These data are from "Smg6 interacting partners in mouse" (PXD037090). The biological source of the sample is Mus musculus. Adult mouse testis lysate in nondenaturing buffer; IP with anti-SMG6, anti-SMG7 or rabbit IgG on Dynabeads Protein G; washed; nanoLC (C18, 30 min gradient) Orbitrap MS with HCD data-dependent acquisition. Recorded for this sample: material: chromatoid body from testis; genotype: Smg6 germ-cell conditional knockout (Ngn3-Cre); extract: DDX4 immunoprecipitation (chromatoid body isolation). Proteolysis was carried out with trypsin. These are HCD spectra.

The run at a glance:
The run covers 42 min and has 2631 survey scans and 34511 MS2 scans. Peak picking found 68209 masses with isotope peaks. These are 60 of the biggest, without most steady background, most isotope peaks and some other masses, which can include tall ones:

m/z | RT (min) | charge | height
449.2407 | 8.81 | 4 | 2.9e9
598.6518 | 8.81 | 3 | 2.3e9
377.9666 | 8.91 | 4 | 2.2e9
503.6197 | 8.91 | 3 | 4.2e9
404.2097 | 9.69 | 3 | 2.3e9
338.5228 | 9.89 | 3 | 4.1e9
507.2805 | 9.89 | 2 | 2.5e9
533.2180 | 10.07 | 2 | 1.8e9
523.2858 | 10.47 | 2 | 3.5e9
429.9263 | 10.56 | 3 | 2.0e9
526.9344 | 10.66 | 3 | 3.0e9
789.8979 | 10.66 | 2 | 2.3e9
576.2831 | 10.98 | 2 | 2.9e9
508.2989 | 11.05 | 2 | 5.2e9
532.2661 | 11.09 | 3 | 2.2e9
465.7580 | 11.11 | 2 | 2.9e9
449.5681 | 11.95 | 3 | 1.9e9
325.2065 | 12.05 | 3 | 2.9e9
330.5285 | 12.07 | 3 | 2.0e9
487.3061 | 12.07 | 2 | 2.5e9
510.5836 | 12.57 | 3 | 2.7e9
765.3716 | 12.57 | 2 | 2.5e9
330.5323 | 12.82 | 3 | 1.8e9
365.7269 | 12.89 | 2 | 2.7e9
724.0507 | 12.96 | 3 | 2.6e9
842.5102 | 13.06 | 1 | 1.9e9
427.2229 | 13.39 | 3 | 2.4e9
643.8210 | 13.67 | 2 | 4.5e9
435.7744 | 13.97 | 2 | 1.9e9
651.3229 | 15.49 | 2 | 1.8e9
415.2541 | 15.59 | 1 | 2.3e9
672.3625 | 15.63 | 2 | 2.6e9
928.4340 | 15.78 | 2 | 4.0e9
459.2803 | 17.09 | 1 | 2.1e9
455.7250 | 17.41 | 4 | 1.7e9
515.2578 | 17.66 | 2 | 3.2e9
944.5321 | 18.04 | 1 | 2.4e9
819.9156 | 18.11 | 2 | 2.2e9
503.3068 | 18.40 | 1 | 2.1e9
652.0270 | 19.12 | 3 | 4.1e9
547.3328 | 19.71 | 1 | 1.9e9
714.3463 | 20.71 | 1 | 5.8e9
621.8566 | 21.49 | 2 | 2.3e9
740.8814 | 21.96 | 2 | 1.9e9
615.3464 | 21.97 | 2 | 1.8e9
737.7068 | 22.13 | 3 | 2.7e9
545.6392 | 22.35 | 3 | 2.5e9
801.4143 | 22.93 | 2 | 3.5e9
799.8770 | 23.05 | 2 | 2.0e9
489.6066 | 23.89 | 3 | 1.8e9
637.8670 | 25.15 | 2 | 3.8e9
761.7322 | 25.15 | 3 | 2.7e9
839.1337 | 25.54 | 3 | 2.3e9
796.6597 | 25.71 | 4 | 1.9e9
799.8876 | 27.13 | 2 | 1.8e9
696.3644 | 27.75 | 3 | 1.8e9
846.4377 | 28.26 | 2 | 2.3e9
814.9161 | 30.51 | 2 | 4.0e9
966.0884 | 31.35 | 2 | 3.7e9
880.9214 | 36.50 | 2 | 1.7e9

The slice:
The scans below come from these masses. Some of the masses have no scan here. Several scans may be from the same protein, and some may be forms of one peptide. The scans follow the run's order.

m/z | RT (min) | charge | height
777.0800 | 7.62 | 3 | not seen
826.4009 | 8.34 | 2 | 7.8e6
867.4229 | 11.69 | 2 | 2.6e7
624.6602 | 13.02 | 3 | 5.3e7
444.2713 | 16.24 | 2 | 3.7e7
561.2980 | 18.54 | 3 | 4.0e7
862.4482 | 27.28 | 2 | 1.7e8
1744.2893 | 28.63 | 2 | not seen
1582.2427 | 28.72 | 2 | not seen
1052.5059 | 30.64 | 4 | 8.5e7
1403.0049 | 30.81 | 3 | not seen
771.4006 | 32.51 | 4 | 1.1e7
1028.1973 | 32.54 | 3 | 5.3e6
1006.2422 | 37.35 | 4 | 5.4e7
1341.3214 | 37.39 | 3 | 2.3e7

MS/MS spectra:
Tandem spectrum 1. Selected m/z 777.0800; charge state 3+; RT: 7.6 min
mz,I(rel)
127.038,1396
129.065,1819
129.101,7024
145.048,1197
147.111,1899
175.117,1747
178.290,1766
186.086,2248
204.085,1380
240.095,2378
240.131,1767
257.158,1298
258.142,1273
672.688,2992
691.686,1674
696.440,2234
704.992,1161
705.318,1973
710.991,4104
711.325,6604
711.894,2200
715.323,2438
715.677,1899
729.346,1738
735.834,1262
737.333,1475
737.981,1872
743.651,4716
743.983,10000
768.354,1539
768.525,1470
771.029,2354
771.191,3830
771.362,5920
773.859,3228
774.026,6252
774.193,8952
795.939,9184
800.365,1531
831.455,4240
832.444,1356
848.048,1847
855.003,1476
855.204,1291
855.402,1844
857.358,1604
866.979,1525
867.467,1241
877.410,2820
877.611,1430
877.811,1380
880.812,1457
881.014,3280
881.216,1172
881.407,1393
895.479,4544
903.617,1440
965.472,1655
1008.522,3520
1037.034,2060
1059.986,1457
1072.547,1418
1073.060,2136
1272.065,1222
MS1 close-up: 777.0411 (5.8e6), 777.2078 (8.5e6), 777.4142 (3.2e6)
Top candidate: GQAGPEGAAPAPEEDKKPKPARK, 0.90
Assigned peaks: 147.111 is y(1), 696.440 is y(6), 711.894 is y(12)++, 795.939 is y(14)++, 831.455 is y(15)++, 866.979 is y(16)++, 895.479 is y(17)++, 1008.522 is y(19)++, 1037.034 is y(20)++, 1072.547 is y(21)++, 186.086 is b(2), 129.101 is y(1)-H2O, 240.095 is b(3)-NH3

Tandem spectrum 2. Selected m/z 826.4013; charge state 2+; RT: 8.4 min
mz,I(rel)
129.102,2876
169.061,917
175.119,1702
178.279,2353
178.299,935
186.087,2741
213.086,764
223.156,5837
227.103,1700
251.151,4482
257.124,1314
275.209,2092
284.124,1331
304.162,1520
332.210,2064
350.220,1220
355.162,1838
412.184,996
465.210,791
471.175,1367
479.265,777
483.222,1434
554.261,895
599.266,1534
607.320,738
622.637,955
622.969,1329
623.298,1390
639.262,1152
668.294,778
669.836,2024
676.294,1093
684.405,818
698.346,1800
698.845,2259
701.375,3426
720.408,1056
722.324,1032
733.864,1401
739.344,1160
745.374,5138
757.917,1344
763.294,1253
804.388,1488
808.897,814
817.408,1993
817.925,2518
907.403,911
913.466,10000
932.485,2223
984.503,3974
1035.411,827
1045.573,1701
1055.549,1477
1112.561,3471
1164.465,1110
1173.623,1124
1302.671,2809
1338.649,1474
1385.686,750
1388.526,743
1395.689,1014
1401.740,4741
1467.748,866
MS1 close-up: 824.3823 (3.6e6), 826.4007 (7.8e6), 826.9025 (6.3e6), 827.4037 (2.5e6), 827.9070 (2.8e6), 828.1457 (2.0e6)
Top candidate: GQAGPEGAAPAPEEDKK, 0.99
Assigned peaks: 275.209 is y(2), 745.374 is y(6), 913.466 is y(8), 984.503 is y(9), 1055.549 is y(10), 1112.561 is y(11), 1338.649 is y(13), 669.836 is y(13)++, 1395.689 is y(14), 698.346 is y(14)++, 733.864 is y(15)++, 186.087 is b(2), 257.124 is b(3), 668.294 is b(8), 739.344 is b(9), 129.102 is y(1)-H2O, 169.061 is b(2)-NH3, 722.324 is b(9)-NH3, 817.408 is precursor-H2O++, 284.124 is GPE internal, 355.162 is AGPE internal, 471.175 is PEED internal, 599.266 is PEEDK internal, 639.262 is PAPEED internal, 698.845 is y(14)++ 13C

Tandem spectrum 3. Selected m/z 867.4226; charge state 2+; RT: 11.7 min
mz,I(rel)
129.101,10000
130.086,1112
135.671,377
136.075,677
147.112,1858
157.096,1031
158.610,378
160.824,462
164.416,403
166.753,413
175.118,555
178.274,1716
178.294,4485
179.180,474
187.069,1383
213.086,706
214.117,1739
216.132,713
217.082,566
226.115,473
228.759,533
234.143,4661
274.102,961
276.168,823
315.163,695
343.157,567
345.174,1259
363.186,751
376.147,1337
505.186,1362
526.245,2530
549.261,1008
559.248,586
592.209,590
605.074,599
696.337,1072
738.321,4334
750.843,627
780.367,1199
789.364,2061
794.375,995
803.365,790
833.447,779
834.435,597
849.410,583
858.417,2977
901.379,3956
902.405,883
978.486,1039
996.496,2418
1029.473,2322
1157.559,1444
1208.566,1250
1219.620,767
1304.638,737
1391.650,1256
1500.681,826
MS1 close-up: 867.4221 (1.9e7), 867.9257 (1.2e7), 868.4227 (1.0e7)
Top candidate: GVGESFKKYPDYESK, 0.99
Assigned peaks: 147.112 is y(1), 234.143 is y(2), 363.186 is y(3), 526.245 is y(4), 738.321 is y(6), 901.379 is y(7), 1029.473 is y(8), 1157.559 is y(9), 1304.638 is y(10), 1391.650 is y(11), 696.337 is y(11)++, 789.364 is y(13)++, 157.096 is b(2), 214.117 is b(3), 343.157 is b(4), 833.447 is b(8), 996.496 is b(9), 1208.566 is b(11), 1500.681 is b(13), 750.843 is b(13)++, 794.375 is b(14)++, 130.086 is y(1)-NH3, 216.132 is y(2)-H2O, 345.174 is y(3)-H2O, 780.367 is y(13)-H2O++, 559.248 is b(6)-H2O, 978.486 is b(9)-H2O, 129.101 is a(2), 315.163 is a(4), 858.417 is precursor-H2O++, 187.069 is GE internal, 213.086 is PD internal, 274.102 is GES internal, 276.168 is FK internal, 376.147 is YPD internal, 505.186 is PDYE internal, 136.075 is imm(Y)

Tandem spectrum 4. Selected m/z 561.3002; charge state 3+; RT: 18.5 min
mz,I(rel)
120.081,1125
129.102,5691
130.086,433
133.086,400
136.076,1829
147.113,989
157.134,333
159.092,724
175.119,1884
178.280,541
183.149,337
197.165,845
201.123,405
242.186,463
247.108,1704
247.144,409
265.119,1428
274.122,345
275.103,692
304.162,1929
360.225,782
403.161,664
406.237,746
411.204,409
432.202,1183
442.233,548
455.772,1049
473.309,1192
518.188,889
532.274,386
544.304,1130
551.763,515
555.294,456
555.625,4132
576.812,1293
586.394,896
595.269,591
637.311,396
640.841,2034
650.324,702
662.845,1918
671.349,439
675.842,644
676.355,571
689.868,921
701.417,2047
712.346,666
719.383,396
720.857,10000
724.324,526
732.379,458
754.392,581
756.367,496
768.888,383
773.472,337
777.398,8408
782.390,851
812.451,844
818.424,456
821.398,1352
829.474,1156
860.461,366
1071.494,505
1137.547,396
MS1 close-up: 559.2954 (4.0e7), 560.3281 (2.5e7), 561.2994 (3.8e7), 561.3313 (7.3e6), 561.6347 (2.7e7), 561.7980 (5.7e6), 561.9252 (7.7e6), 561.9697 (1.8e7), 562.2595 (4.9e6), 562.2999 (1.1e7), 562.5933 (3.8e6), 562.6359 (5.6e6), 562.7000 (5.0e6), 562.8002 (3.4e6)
Top candidate: KLC[Carbamidomethyl]QGLFFRVEER, 0.99
Assigned peaks: 175.119 is y(1), 304.162 is y(2), 532.274 is y(4), 576.812 is y(9)++, 640.841 is y(10)++, 720.857 is y(11)++, 777.398 is y(12)++, 242.186 is b(2), 689.868 is b(11)++, 754.392 is b(12)++, 671.349 is y(5)-NH3, 712.346 is y(11)-NH3++, 768.888 is y(12)-NH3++, 555.294 is precursor-H2O+++, 555.625 is precursor-NH3+++, 274.122 is LC[Carbamidomethyl] internal, 120.081 is imm(F)

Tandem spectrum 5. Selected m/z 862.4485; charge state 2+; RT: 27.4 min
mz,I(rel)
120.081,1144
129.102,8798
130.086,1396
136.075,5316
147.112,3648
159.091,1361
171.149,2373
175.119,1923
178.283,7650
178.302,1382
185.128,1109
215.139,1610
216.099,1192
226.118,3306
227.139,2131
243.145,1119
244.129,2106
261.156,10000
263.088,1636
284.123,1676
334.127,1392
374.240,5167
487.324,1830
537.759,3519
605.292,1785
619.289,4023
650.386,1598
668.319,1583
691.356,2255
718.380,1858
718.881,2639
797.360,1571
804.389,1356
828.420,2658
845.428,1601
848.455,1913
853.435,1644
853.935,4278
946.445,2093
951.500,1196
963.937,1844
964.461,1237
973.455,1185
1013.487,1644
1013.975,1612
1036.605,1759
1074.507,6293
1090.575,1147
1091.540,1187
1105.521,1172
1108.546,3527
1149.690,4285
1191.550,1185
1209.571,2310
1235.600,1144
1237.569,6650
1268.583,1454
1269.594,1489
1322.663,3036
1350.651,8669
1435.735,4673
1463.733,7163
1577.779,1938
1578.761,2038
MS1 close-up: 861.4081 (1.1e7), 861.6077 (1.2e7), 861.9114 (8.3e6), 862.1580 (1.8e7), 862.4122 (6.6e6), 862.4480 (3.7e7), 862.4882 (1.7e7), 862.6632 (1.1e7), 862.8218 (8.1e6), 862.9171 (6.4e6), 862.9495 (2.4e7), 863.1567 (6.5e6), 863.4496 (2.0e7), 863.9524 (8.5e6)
Top candidate: MMALDREVQYLLNK, 0.99
Assigned peaks: 147.112 is y(1), 261.156 is y(2), 374.240 is y(3), 487.324 is y(4), 650.386 is y(5), 263.088 is b(2), 334.127 is b(3), 946.445 is b(8), 1074.507 is b(9), 537.759 is b(9)++, 1237.569 is b(10), 619.289 is b(10)++, 1350.651 is b(11), 1463.733 is b(12), 1577.779 is b(13), 129.102 is y(1)-H2O, 130.086 is y(1)-NH3, 243.145 is y(2)-H2O, 244.129 is y(2)-NH3, 1209.571 is a(10), 1322.663 is a(11), 1435.735 is a(12), 853.435 is precursor-H2O++, 853.935 is precursor-NH3++, 185.128 is AL internal, 136.075 is imm(Y)
Likely also present: VVYGGGAAEISC[Carbamidomethyl]ALAVSQEADKC[Carbamidomethyl]PTLEQYAMR [z=4] - 175.119 is y(1), 668.319 is y(5), 797.360 is y(6), 804.389 is b(9), 1108.546 is y(9), 1268.583 is y(10)

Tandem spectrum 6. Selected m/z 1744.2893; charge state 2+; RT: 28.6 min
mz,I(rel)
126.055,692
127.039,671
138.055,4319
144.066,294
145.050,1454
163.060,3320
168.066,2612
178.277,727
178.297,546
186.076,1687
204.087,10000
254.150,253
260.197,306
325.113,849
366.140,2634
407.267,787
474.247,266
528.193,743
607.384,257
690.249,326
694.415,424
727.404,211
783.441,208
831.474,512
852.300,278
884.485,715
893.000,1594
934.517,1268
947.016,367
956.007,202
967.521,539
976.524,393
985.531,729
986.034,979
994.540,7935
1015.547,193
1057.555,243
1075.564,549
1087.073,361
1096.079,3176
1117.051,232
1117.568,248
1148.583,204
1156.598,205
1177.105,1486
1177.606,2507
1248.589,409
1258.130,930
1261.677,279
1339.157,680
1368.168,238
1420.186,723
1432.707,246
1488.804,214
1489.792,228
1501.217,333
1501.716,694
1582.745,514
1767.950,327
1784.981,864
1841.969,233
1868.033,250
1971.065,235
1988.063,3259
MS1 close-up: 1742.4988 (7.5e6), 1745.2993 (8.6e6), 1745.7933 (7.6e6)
Top candidate: LSALDNLLN[Glycan:HexNAc2Hex8]HSSIFLK, 0.90
Assigned peaks: 260.197 is y(2), 407.267 is y(3), 607.384 is y(5), 694.415 is y(6), 831.474 is y(7), 727.404 is b(7), 254.150 is b(3)-H2O, 138.055 is oxonium HexNAc fragment, 144.066 is oxonium HexNAc fragment, 168.066 is oxonium HexNAc-2H2O, 186.076 is oxonium HexNAc-H2O, 204.087 is oxonium HexNAc, 366.140 is oxonium HexHexNAc, 528.193 is oxonium Hex2HexNAc, 893.000 is Y0++, 994.540 is Y1++, 1096.079 is Y2++, 1177.105 is Y3++, 1258.130 is Y4++, 1339.157 is Y5++, 1784.981 is Y0, 1988.063 is Y1, 1177.606 is Y3++ 13C

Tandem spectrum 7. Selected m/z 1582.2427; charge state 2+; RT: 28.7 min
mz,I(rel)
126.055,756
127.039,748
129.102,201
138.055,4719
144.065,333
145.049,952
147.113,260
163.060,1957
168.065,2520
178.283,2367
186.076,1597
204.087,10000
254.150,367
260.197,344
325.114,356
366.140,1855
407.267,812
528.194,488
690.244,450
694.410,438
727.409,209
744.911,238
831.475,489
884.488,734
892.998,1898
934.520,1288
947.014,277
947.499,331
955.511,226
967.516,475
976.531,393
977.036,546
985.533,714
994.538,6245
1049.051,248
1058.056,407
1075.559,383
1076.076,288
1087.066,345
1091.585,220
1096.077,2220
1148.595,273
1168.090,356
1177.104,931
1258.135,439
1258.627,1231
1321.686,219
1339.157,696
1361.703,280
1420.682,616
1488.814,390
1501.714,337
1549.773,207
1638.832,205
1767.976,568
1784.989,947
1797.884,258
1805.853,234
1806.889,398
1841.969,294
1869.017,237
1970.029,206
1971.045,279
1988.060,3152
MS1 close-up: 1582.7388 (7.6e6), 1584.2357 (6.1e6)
Top candidate: LSALDNLLN[Glycan:HexNAc2Hex6]HSSIFLK, 0.90
Assigned peaks: 147.113 is y(1), 260.197 is y(2), 407.267 is y(3), 694.410 is y(6), 831.475 is y(7), 727.409 is b(7), 1091.585 is b(10), 129.102 is y(1)-H2O, 254.150 is b(3)-H2O, 1361.703 is b(13)-NH3, 138.055 is oxonium HexNAc fragment, 144.065 is oxonium HexNAc fragment, 168.065 is oxonium HexNAc-2H2O, 186.076 is oxonium HexNAc-H2O, 204.087 is oxonium HexNAc, 366.140 is oxonium HexHexNAc, 528.194 is oxonium Hex2HexNAc, 892.998 is Y0++, 994.538 is Y1++, 1096.077 is Y2++, 1177.104 is Y3++, 1258.135 is Y4++, 1339.157 is Y5++, 1784.989 is Y0, 1988.060 is Y1, 1258.627 is Y4++ 13C

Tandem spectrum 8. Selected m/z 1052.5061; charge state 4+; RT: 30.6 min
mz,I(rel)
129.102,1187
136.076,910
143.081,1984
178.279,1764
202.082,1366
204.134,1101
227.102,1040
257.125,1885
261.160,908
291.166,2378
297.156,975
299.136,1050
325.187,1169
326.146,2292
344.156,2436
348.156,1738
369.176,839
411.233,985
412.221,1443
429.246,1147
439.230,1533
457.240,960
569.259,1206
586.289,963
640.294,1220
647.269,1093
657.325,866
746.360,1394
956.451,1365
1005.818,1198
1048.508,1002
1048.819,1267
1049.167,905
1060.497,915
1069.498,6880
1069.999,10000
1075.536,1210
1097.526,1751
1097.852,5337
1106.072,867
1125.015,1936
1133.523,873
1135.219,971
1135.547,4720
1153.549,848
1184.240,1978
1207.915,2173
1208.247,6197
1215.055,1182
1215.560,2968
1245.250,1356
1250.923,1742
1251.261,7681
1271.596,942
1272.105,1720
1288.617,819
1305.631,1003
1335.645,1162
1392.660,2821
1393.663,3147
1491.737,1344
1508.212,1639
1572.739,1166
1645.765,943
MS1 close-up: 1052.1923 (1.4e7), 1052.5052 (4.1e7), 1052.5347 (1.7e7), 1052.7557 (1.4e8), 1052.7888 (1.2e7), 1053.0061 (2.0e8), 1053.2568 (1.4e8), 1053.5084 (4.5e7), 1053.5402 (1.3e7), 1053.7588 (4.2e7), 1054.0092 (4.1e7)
Top candidate: AANSLEAFIFETQDKLYQPEYQEVSTEEQREEISGK, 0.99
Assigned peaks: 204.134 is y(2), 291.166 is y(3), 1075.536 is y(9), 1305.631 is y(11), 1392.660 is y(12), 1491.737 is y(13), 746.360 is y(13)++, 956.451 is y(16)++, 1069.498 is y(18)++, 1133.523 is y(19)++, 1215.055 is y(20)++, 1271.596 is y(21)++, 1335.645 is y(22)++, 1048.508 is y(26)+++, 1645.765 is y(27)++, 1097.526 is y(27)+++, 1135.219 is y(28)+++, 1184.240 is y(29)+++, 1207.915 is y(30)+++, 1250.923 is y(31)+++, 1288.617 is y(32)+++, 143.081 is b(2), 257.125 is b(3), 344.156 is b(4), 457.240 is b(5), 586.289 is b(6), 657.325 is b(7), 129.102 is y(1)-H2O, 1060.497 is y(18)-H2O++, 1125.015 is y(19)-NH3++, 326.146 is b(4)-H2O, 439.230 is b(5)-H2O, 569.259 is b(6)-NH3, 640.294 is b(7)-NH3, 429.246 is a(5), 202.082 is NS internal, 227.102 is PE internal, 261.160 is FI internal, 348.156 is EAF internal, 647.269 is PEYQE internal, 136.076 is imm(Y), 1069.999 is y(18)++ 13C, 1097.852 is y(27)+++ 13C, 1208.247 is y(30)+++ 13C, 1215.560 is y(20)++ 13C, 1272.105 is y(21)++ 13C, 1393.663 is y(12) 13C

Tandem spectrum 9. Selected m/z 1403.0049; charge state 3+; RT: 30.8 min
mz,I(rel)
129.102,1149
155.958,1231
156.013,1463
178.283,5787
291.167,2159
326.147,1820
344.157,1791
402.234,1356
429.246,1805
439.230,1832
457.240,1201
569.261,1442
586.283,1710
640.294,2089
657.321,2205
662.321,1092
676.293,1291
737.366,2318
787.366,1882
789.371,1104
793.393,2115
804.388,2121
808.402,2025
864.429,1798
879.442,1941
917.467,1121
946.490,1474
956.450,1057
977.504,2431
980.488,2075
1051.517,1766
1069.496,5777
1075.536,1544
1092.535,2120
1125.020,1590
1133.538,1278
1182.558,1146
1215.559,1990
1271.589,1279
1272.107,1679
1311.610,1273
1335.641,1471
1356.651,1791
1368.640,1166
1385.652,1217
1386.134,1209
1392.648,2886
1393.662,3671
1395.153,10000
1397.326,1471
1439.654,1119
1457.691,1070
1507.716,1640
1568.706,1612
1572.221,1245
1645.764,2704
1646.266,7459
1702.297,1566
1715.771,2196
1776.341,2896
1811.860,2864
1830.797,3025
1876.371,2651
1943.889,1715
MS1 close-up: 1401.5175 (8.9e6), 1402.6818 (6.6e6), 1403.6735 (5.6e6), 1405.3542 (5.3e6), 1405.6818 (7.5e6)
Same neutral mass as scan 8, at another charge and at about the same time. The peaks in common include scan 8's y(9), y(12), y(16)++, y(18)++, y(19)++, y(21)++, y(22)++ and y(27)++.
Top candidate: AANSLEAFIFETQDKLYQPEYQEVSTEEQREEISGK, 0.90
Assigned peaks: 291.167 is y(3), 946.490 is y(8), 1075.536 is y(9), 1392.648 is y(12), 956.450 is y(16)++, 1069.496 is y(18)++, 1133.538 is y(19)++, 1271.589 is y(21)++, 1335.641 is y(22)++, 1507.716 is y(25)++, 1572.221 is y(26)++, 1645.764 is y(27)++, 1702.297 is y(28)++, 344.157 is b(4), 457.240 is b(5), 586.283 is b(6), 657.321 is b(7), 804.388 is b(8), 917.467 is b(9), 129.102 is y(1)-H2O, 737.366 is y(13)-H2O++, 1125.020 is y(19)-NH3++, 326.147 is b(4)-H2O, 439.230 is b(5)-H2O, 569.261 is b(6)-NH3, 640.294 is b(7)-NH3, 787.366 is b(8)-NH3, 429.246 is a(5), 1397.326 is precursor-NH3+++, 1393.662 is y(12) 13C, 1646.266 is y(27)++ 13C

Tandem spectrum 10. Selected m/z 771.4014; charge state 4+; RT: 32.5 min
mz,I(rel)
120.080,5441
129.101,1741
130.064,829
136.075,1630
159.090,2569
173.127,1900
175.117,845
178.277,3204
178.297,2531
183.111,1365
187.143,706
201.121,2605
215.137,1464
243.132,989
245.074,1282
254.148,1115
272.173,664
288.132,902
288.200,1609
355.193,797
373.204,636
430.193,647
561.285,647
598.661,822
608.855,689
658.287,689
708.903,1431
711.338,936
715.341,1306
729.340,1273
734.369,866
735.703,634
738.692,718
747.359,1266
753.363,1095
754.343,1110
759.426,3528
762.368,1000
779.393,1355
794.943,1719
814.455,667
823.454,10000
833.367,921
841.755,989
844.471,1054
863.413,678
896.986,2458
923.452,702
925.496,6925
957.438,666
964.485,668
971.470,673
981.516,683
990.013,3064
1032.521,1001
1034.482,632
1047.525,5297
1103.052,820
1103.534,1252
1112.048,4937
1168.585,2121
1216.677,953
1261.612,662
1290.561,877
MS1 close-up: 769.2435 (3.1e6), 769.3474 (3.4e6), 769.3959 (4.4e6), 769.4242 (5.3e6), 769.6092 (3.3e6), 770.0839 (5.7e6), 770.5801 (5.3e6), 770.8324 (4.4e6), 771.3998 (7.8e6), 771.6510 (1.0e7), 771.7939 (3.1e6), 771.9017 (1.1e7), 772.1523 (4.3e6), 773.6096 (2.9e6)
Top candidate: LSATSTWLEDEGFGATTVMLKDKLAELR, 0.99
Assigned peaks: 175.117 is y(1), 288.200 is y(2), 844.471 is y(7), 1216.677 is y(10), 608.855 is y(10)++, 708.903 is y(12)++, 759.426 is y(13)++, 794.943 is y(14)++, 823.454 is y(15)++, 896.986 is y(16)++, 925.496 is y(17)++, 990.013 is y(18)++, 1047.525 is y(19)++, 1112.048 is y(20)++, 1168.585 is y(21)++, 779.393 is y(21)+++, 201.121 is b(2), 373.204 is b(4), 561.285 is b(6), 747.359 is b(7), 1290.561 is b(12), 814.455 is y(15)-H2O++, 981.516 is y(18)-NH3++, 1103.052 is y(20)-H2O++, 1103.534 is y(20)-NH3++, 183.111 is b(2)-H2O, 254.148 is b(3)-H2O, 355.193 is b(4)-H2O, 729.340 is b(7)-H2O, 971.470 is b(9)-H2O, 173.127 is a(2), 215.137 is LE-CO internal, 243.132 is LE internal, 245.074 is ED internal, 288.132 is TW internal, 120.080 is imm(F), 159.090 is imm(W)

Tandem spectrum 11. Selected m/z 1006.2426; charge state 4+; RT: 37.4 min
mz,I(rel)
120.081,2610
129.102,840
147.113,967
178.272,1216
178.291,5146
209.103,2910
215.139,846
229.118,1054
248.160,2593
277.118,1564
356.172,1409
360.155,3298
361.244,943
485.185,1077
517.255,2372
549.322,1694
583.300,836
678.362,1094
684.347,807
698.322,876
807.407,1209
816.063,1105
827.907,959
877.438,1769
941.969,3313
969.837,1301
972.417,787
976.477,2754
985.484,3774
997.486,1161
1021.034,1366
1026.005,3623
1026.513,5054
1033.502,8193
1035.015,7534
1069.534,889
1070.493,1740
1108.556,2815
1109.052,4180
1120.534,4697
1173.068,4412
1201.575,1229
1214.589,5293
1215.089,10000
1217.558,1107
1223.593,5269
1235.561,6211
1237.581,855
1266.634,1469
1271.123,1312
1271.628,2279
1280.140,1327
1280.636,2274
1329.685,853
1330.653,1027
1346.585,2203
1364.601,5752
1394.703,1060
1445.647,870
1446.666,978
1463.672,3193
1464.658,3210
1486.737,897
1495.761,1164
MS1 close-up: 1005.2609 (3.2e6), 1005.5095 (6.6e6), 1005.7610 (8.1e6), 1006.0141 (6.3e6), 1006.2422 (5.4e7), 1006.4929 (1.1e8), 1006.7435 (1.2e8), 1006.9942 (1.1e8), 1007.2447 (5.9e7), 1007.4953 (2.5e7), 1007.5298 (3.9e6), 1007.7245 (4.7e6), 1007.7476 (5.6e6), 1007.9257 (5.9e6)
Top candidate: AHFNLDESGVLSLDRVESVFETLVEDSPEEESTLTK, 0.99
Assigned peaks: 147.113 is y(1), 248.160 is y(2), 361.244 is y(3), 549.322 is y(5), 678.362 is y(6), 807.407 is y(7), 1033.502 is y(9), 517.255 is y(9)++, 1120.534 is y(10), 1235.561 is y(11), 1364.601 is y(12), 1463.672 is y(13), 209.103 is b(2), 356.172 is b(3), 583.300 is b(5), 698.322 is b(6), 1070.493 is b(10), 827.907 is b(15)++, 877.438 is b(16)++, 941.969 is b(17)++, 985.484 is b(18)++, 1035.015 is b(19)++, 1108.556 is b(20)++, 1173.068 is b(21)++, 1223.593 is b(22)++, 816.063 is b(22)+++, 1280.140 is b(23)++, 1329.685 is b(24)++, 129.102 is y(1)-H2O, 1217.558 is y(11)-H2O, 1346.585 is y(12)-H2O, 1445.647 is y(13)-H2O, 976.477 is b(18)-H2O++, 1026.005 is b(19)-H2O++, 1026.513 is b(19)-NH3++, 1214.589 is b(22)-H2O++, 1215.089 is b(22)-NH3++, 1271.123 is b(23)-H2O++, 1271.628 is b(23)-NH3++, 215.139 is TL internal, 229.118 is LD internal, 277.118 is FE internal, 485.185 is PEEE internal, 120.081 is imm(F), 1109.052 is b(20)++ 13C, 1280.636 is b(23)++ 13C

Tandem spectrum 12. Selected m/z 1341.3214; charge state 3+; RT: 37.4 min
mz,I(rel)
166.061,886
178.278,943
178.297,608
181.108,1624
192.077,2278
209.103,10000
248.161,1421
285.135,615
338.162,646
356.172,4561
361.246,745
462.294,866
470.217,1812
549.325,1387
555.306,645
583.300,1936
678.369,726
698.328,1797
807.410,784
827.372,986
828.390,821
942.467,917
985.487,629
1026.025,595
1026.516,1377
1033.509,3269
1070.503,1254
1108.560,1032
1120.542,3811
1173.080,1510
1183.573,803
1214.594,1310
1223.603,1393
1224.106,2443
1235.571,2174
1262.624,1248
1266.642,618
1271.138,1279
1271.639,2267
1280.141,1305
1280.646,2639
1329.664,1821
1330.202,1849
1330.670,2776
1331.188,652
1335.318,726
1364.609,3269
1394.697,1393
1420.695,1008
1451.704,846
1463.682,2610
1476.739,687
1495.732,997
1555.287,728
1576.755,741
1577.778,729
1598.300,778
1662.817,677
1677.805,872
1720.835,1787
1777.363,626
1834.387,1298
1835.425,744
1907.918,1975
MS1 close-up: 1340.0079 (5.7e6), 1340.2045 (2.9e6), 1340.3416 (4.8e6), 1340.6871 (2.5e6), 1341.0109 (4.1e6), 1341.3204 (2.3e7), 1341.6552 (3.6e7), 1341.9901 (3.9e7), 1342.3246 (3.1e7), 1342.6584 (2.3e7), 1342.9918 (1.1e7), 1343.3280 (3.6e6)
The same neutral mass as scan 11, in a different charge state and at about the same time. Recurring here: that scan's y(5), y(6), y(7), y(9), y(10), y(11), y(12) and y(13).
Top candidate: AHFNLDESGVLSLDRVESVFETLVEDSPEEESTLTK, 0.99
Assigned peaks: 248.161 is y(2), 361.246 is y(3), 462.294 is y(4), 549.325 is y(5), 678.369 is y(6), 807.410 is y(7), 1033.509 is y(9), 1120.542 is y(10), 1235.571 is y(11), 1364.609 is y(12), 1463.682 is y(13), 1576.755 is y(14), 1677.805 is y(15), 1262.624 is y(22)++, 1476.739 is y(26)++, 1598.300 is y(29)++, 1662.817 is y(30)++, 209.103 is b(2), 356.172 is b(3), 470.217 is b(4), 583.300 is b(5), 698.328 is b(6), 827.372 is b(7), 1070.503 is b(10), 1183.573 is b(11), 985.487 is b(18)++, 1108.560 is b(20)++, 1173.080 is b(21)++, 1223.603 is b(22)++, 1280.141 is b(23)++, 1451.704 is b(26)++, 338.162 is b(3)-H2O, 1026.025 is b(19)-H2O++, 1026.516 is b(19)-NH3++, 1214.594 is b(22)-H2O++, 1271.138 is b(23)-H2O++, 1271.639 is b(23)-NH3++, 181.108 is a(2), 555.306 is a(5), 1335.318 is precursor-H2O+++, 285.135 is HF internal, 1224.106 is b(22)++ 13C, 1280.646 is b(23)++ 13C

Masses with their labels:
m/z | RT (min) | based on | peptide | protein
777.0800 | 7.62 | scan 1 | GQAGPEGAAPAPEEDKKPKPARK | Hyou1
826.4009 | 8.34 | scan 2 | GQAGPEGAAPAPEEDKK | Hyou1
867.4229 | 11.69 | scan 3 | GVGESFKKYPDYESK | Hyou1
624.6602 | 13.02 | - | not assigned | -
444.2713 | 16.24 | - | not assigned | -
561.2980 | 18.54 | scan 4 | KLC[Carbamidomethyl]QGLFFRVEER | Hyou1
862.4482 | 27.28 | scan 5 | MMALDREVQYLLNK | Hyou1
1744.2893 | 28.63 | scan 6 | LSALDNLLN[Glycan:HexNAc2Hex8]HSSIFLK | Hyou1
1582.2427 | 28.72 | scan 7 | LSALDNLLN[Glycan:HexNAc2Hex6]HSSIFLK | Hyou1
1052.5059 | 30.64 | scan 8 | AANSLEAFIFETQDKLYQPEYQEVSTEEQREEISGK | Hyou1
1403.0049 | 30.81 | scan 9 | AANSLEAFIFETQDKLYQPEYQEVSTEEQREEISGK | Hyou1
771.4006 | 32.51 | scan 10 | LSATSTWLEDEGFGATTVMLKDKLAELR | Hyou1
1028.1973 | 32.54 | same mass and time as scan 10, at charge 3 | LSATSTWLEDEGFGATTVMLKDKLAELR | Hyou1
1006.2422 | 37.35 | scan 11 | AHFNLDESGVLSLDRVESVFETLVEDSPEEESTLTK | Hyou1
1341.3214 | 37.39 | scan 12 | AHFNLDESGVLSLDRVESVFETLVEDSPEEESTLTK | Hyou1

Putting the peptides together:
- Scans 1, 2, 3, 4, 5, 6, 7, 8, 9, 10, 11 and 12: 9 peptides of Hypoxia up-regulated protein 1 (Hyou1, Q9JKR6). These scans cover residues 523-537, 541-576, 670-692, 739-815, 822-837 and 895-908 of its 999 residues.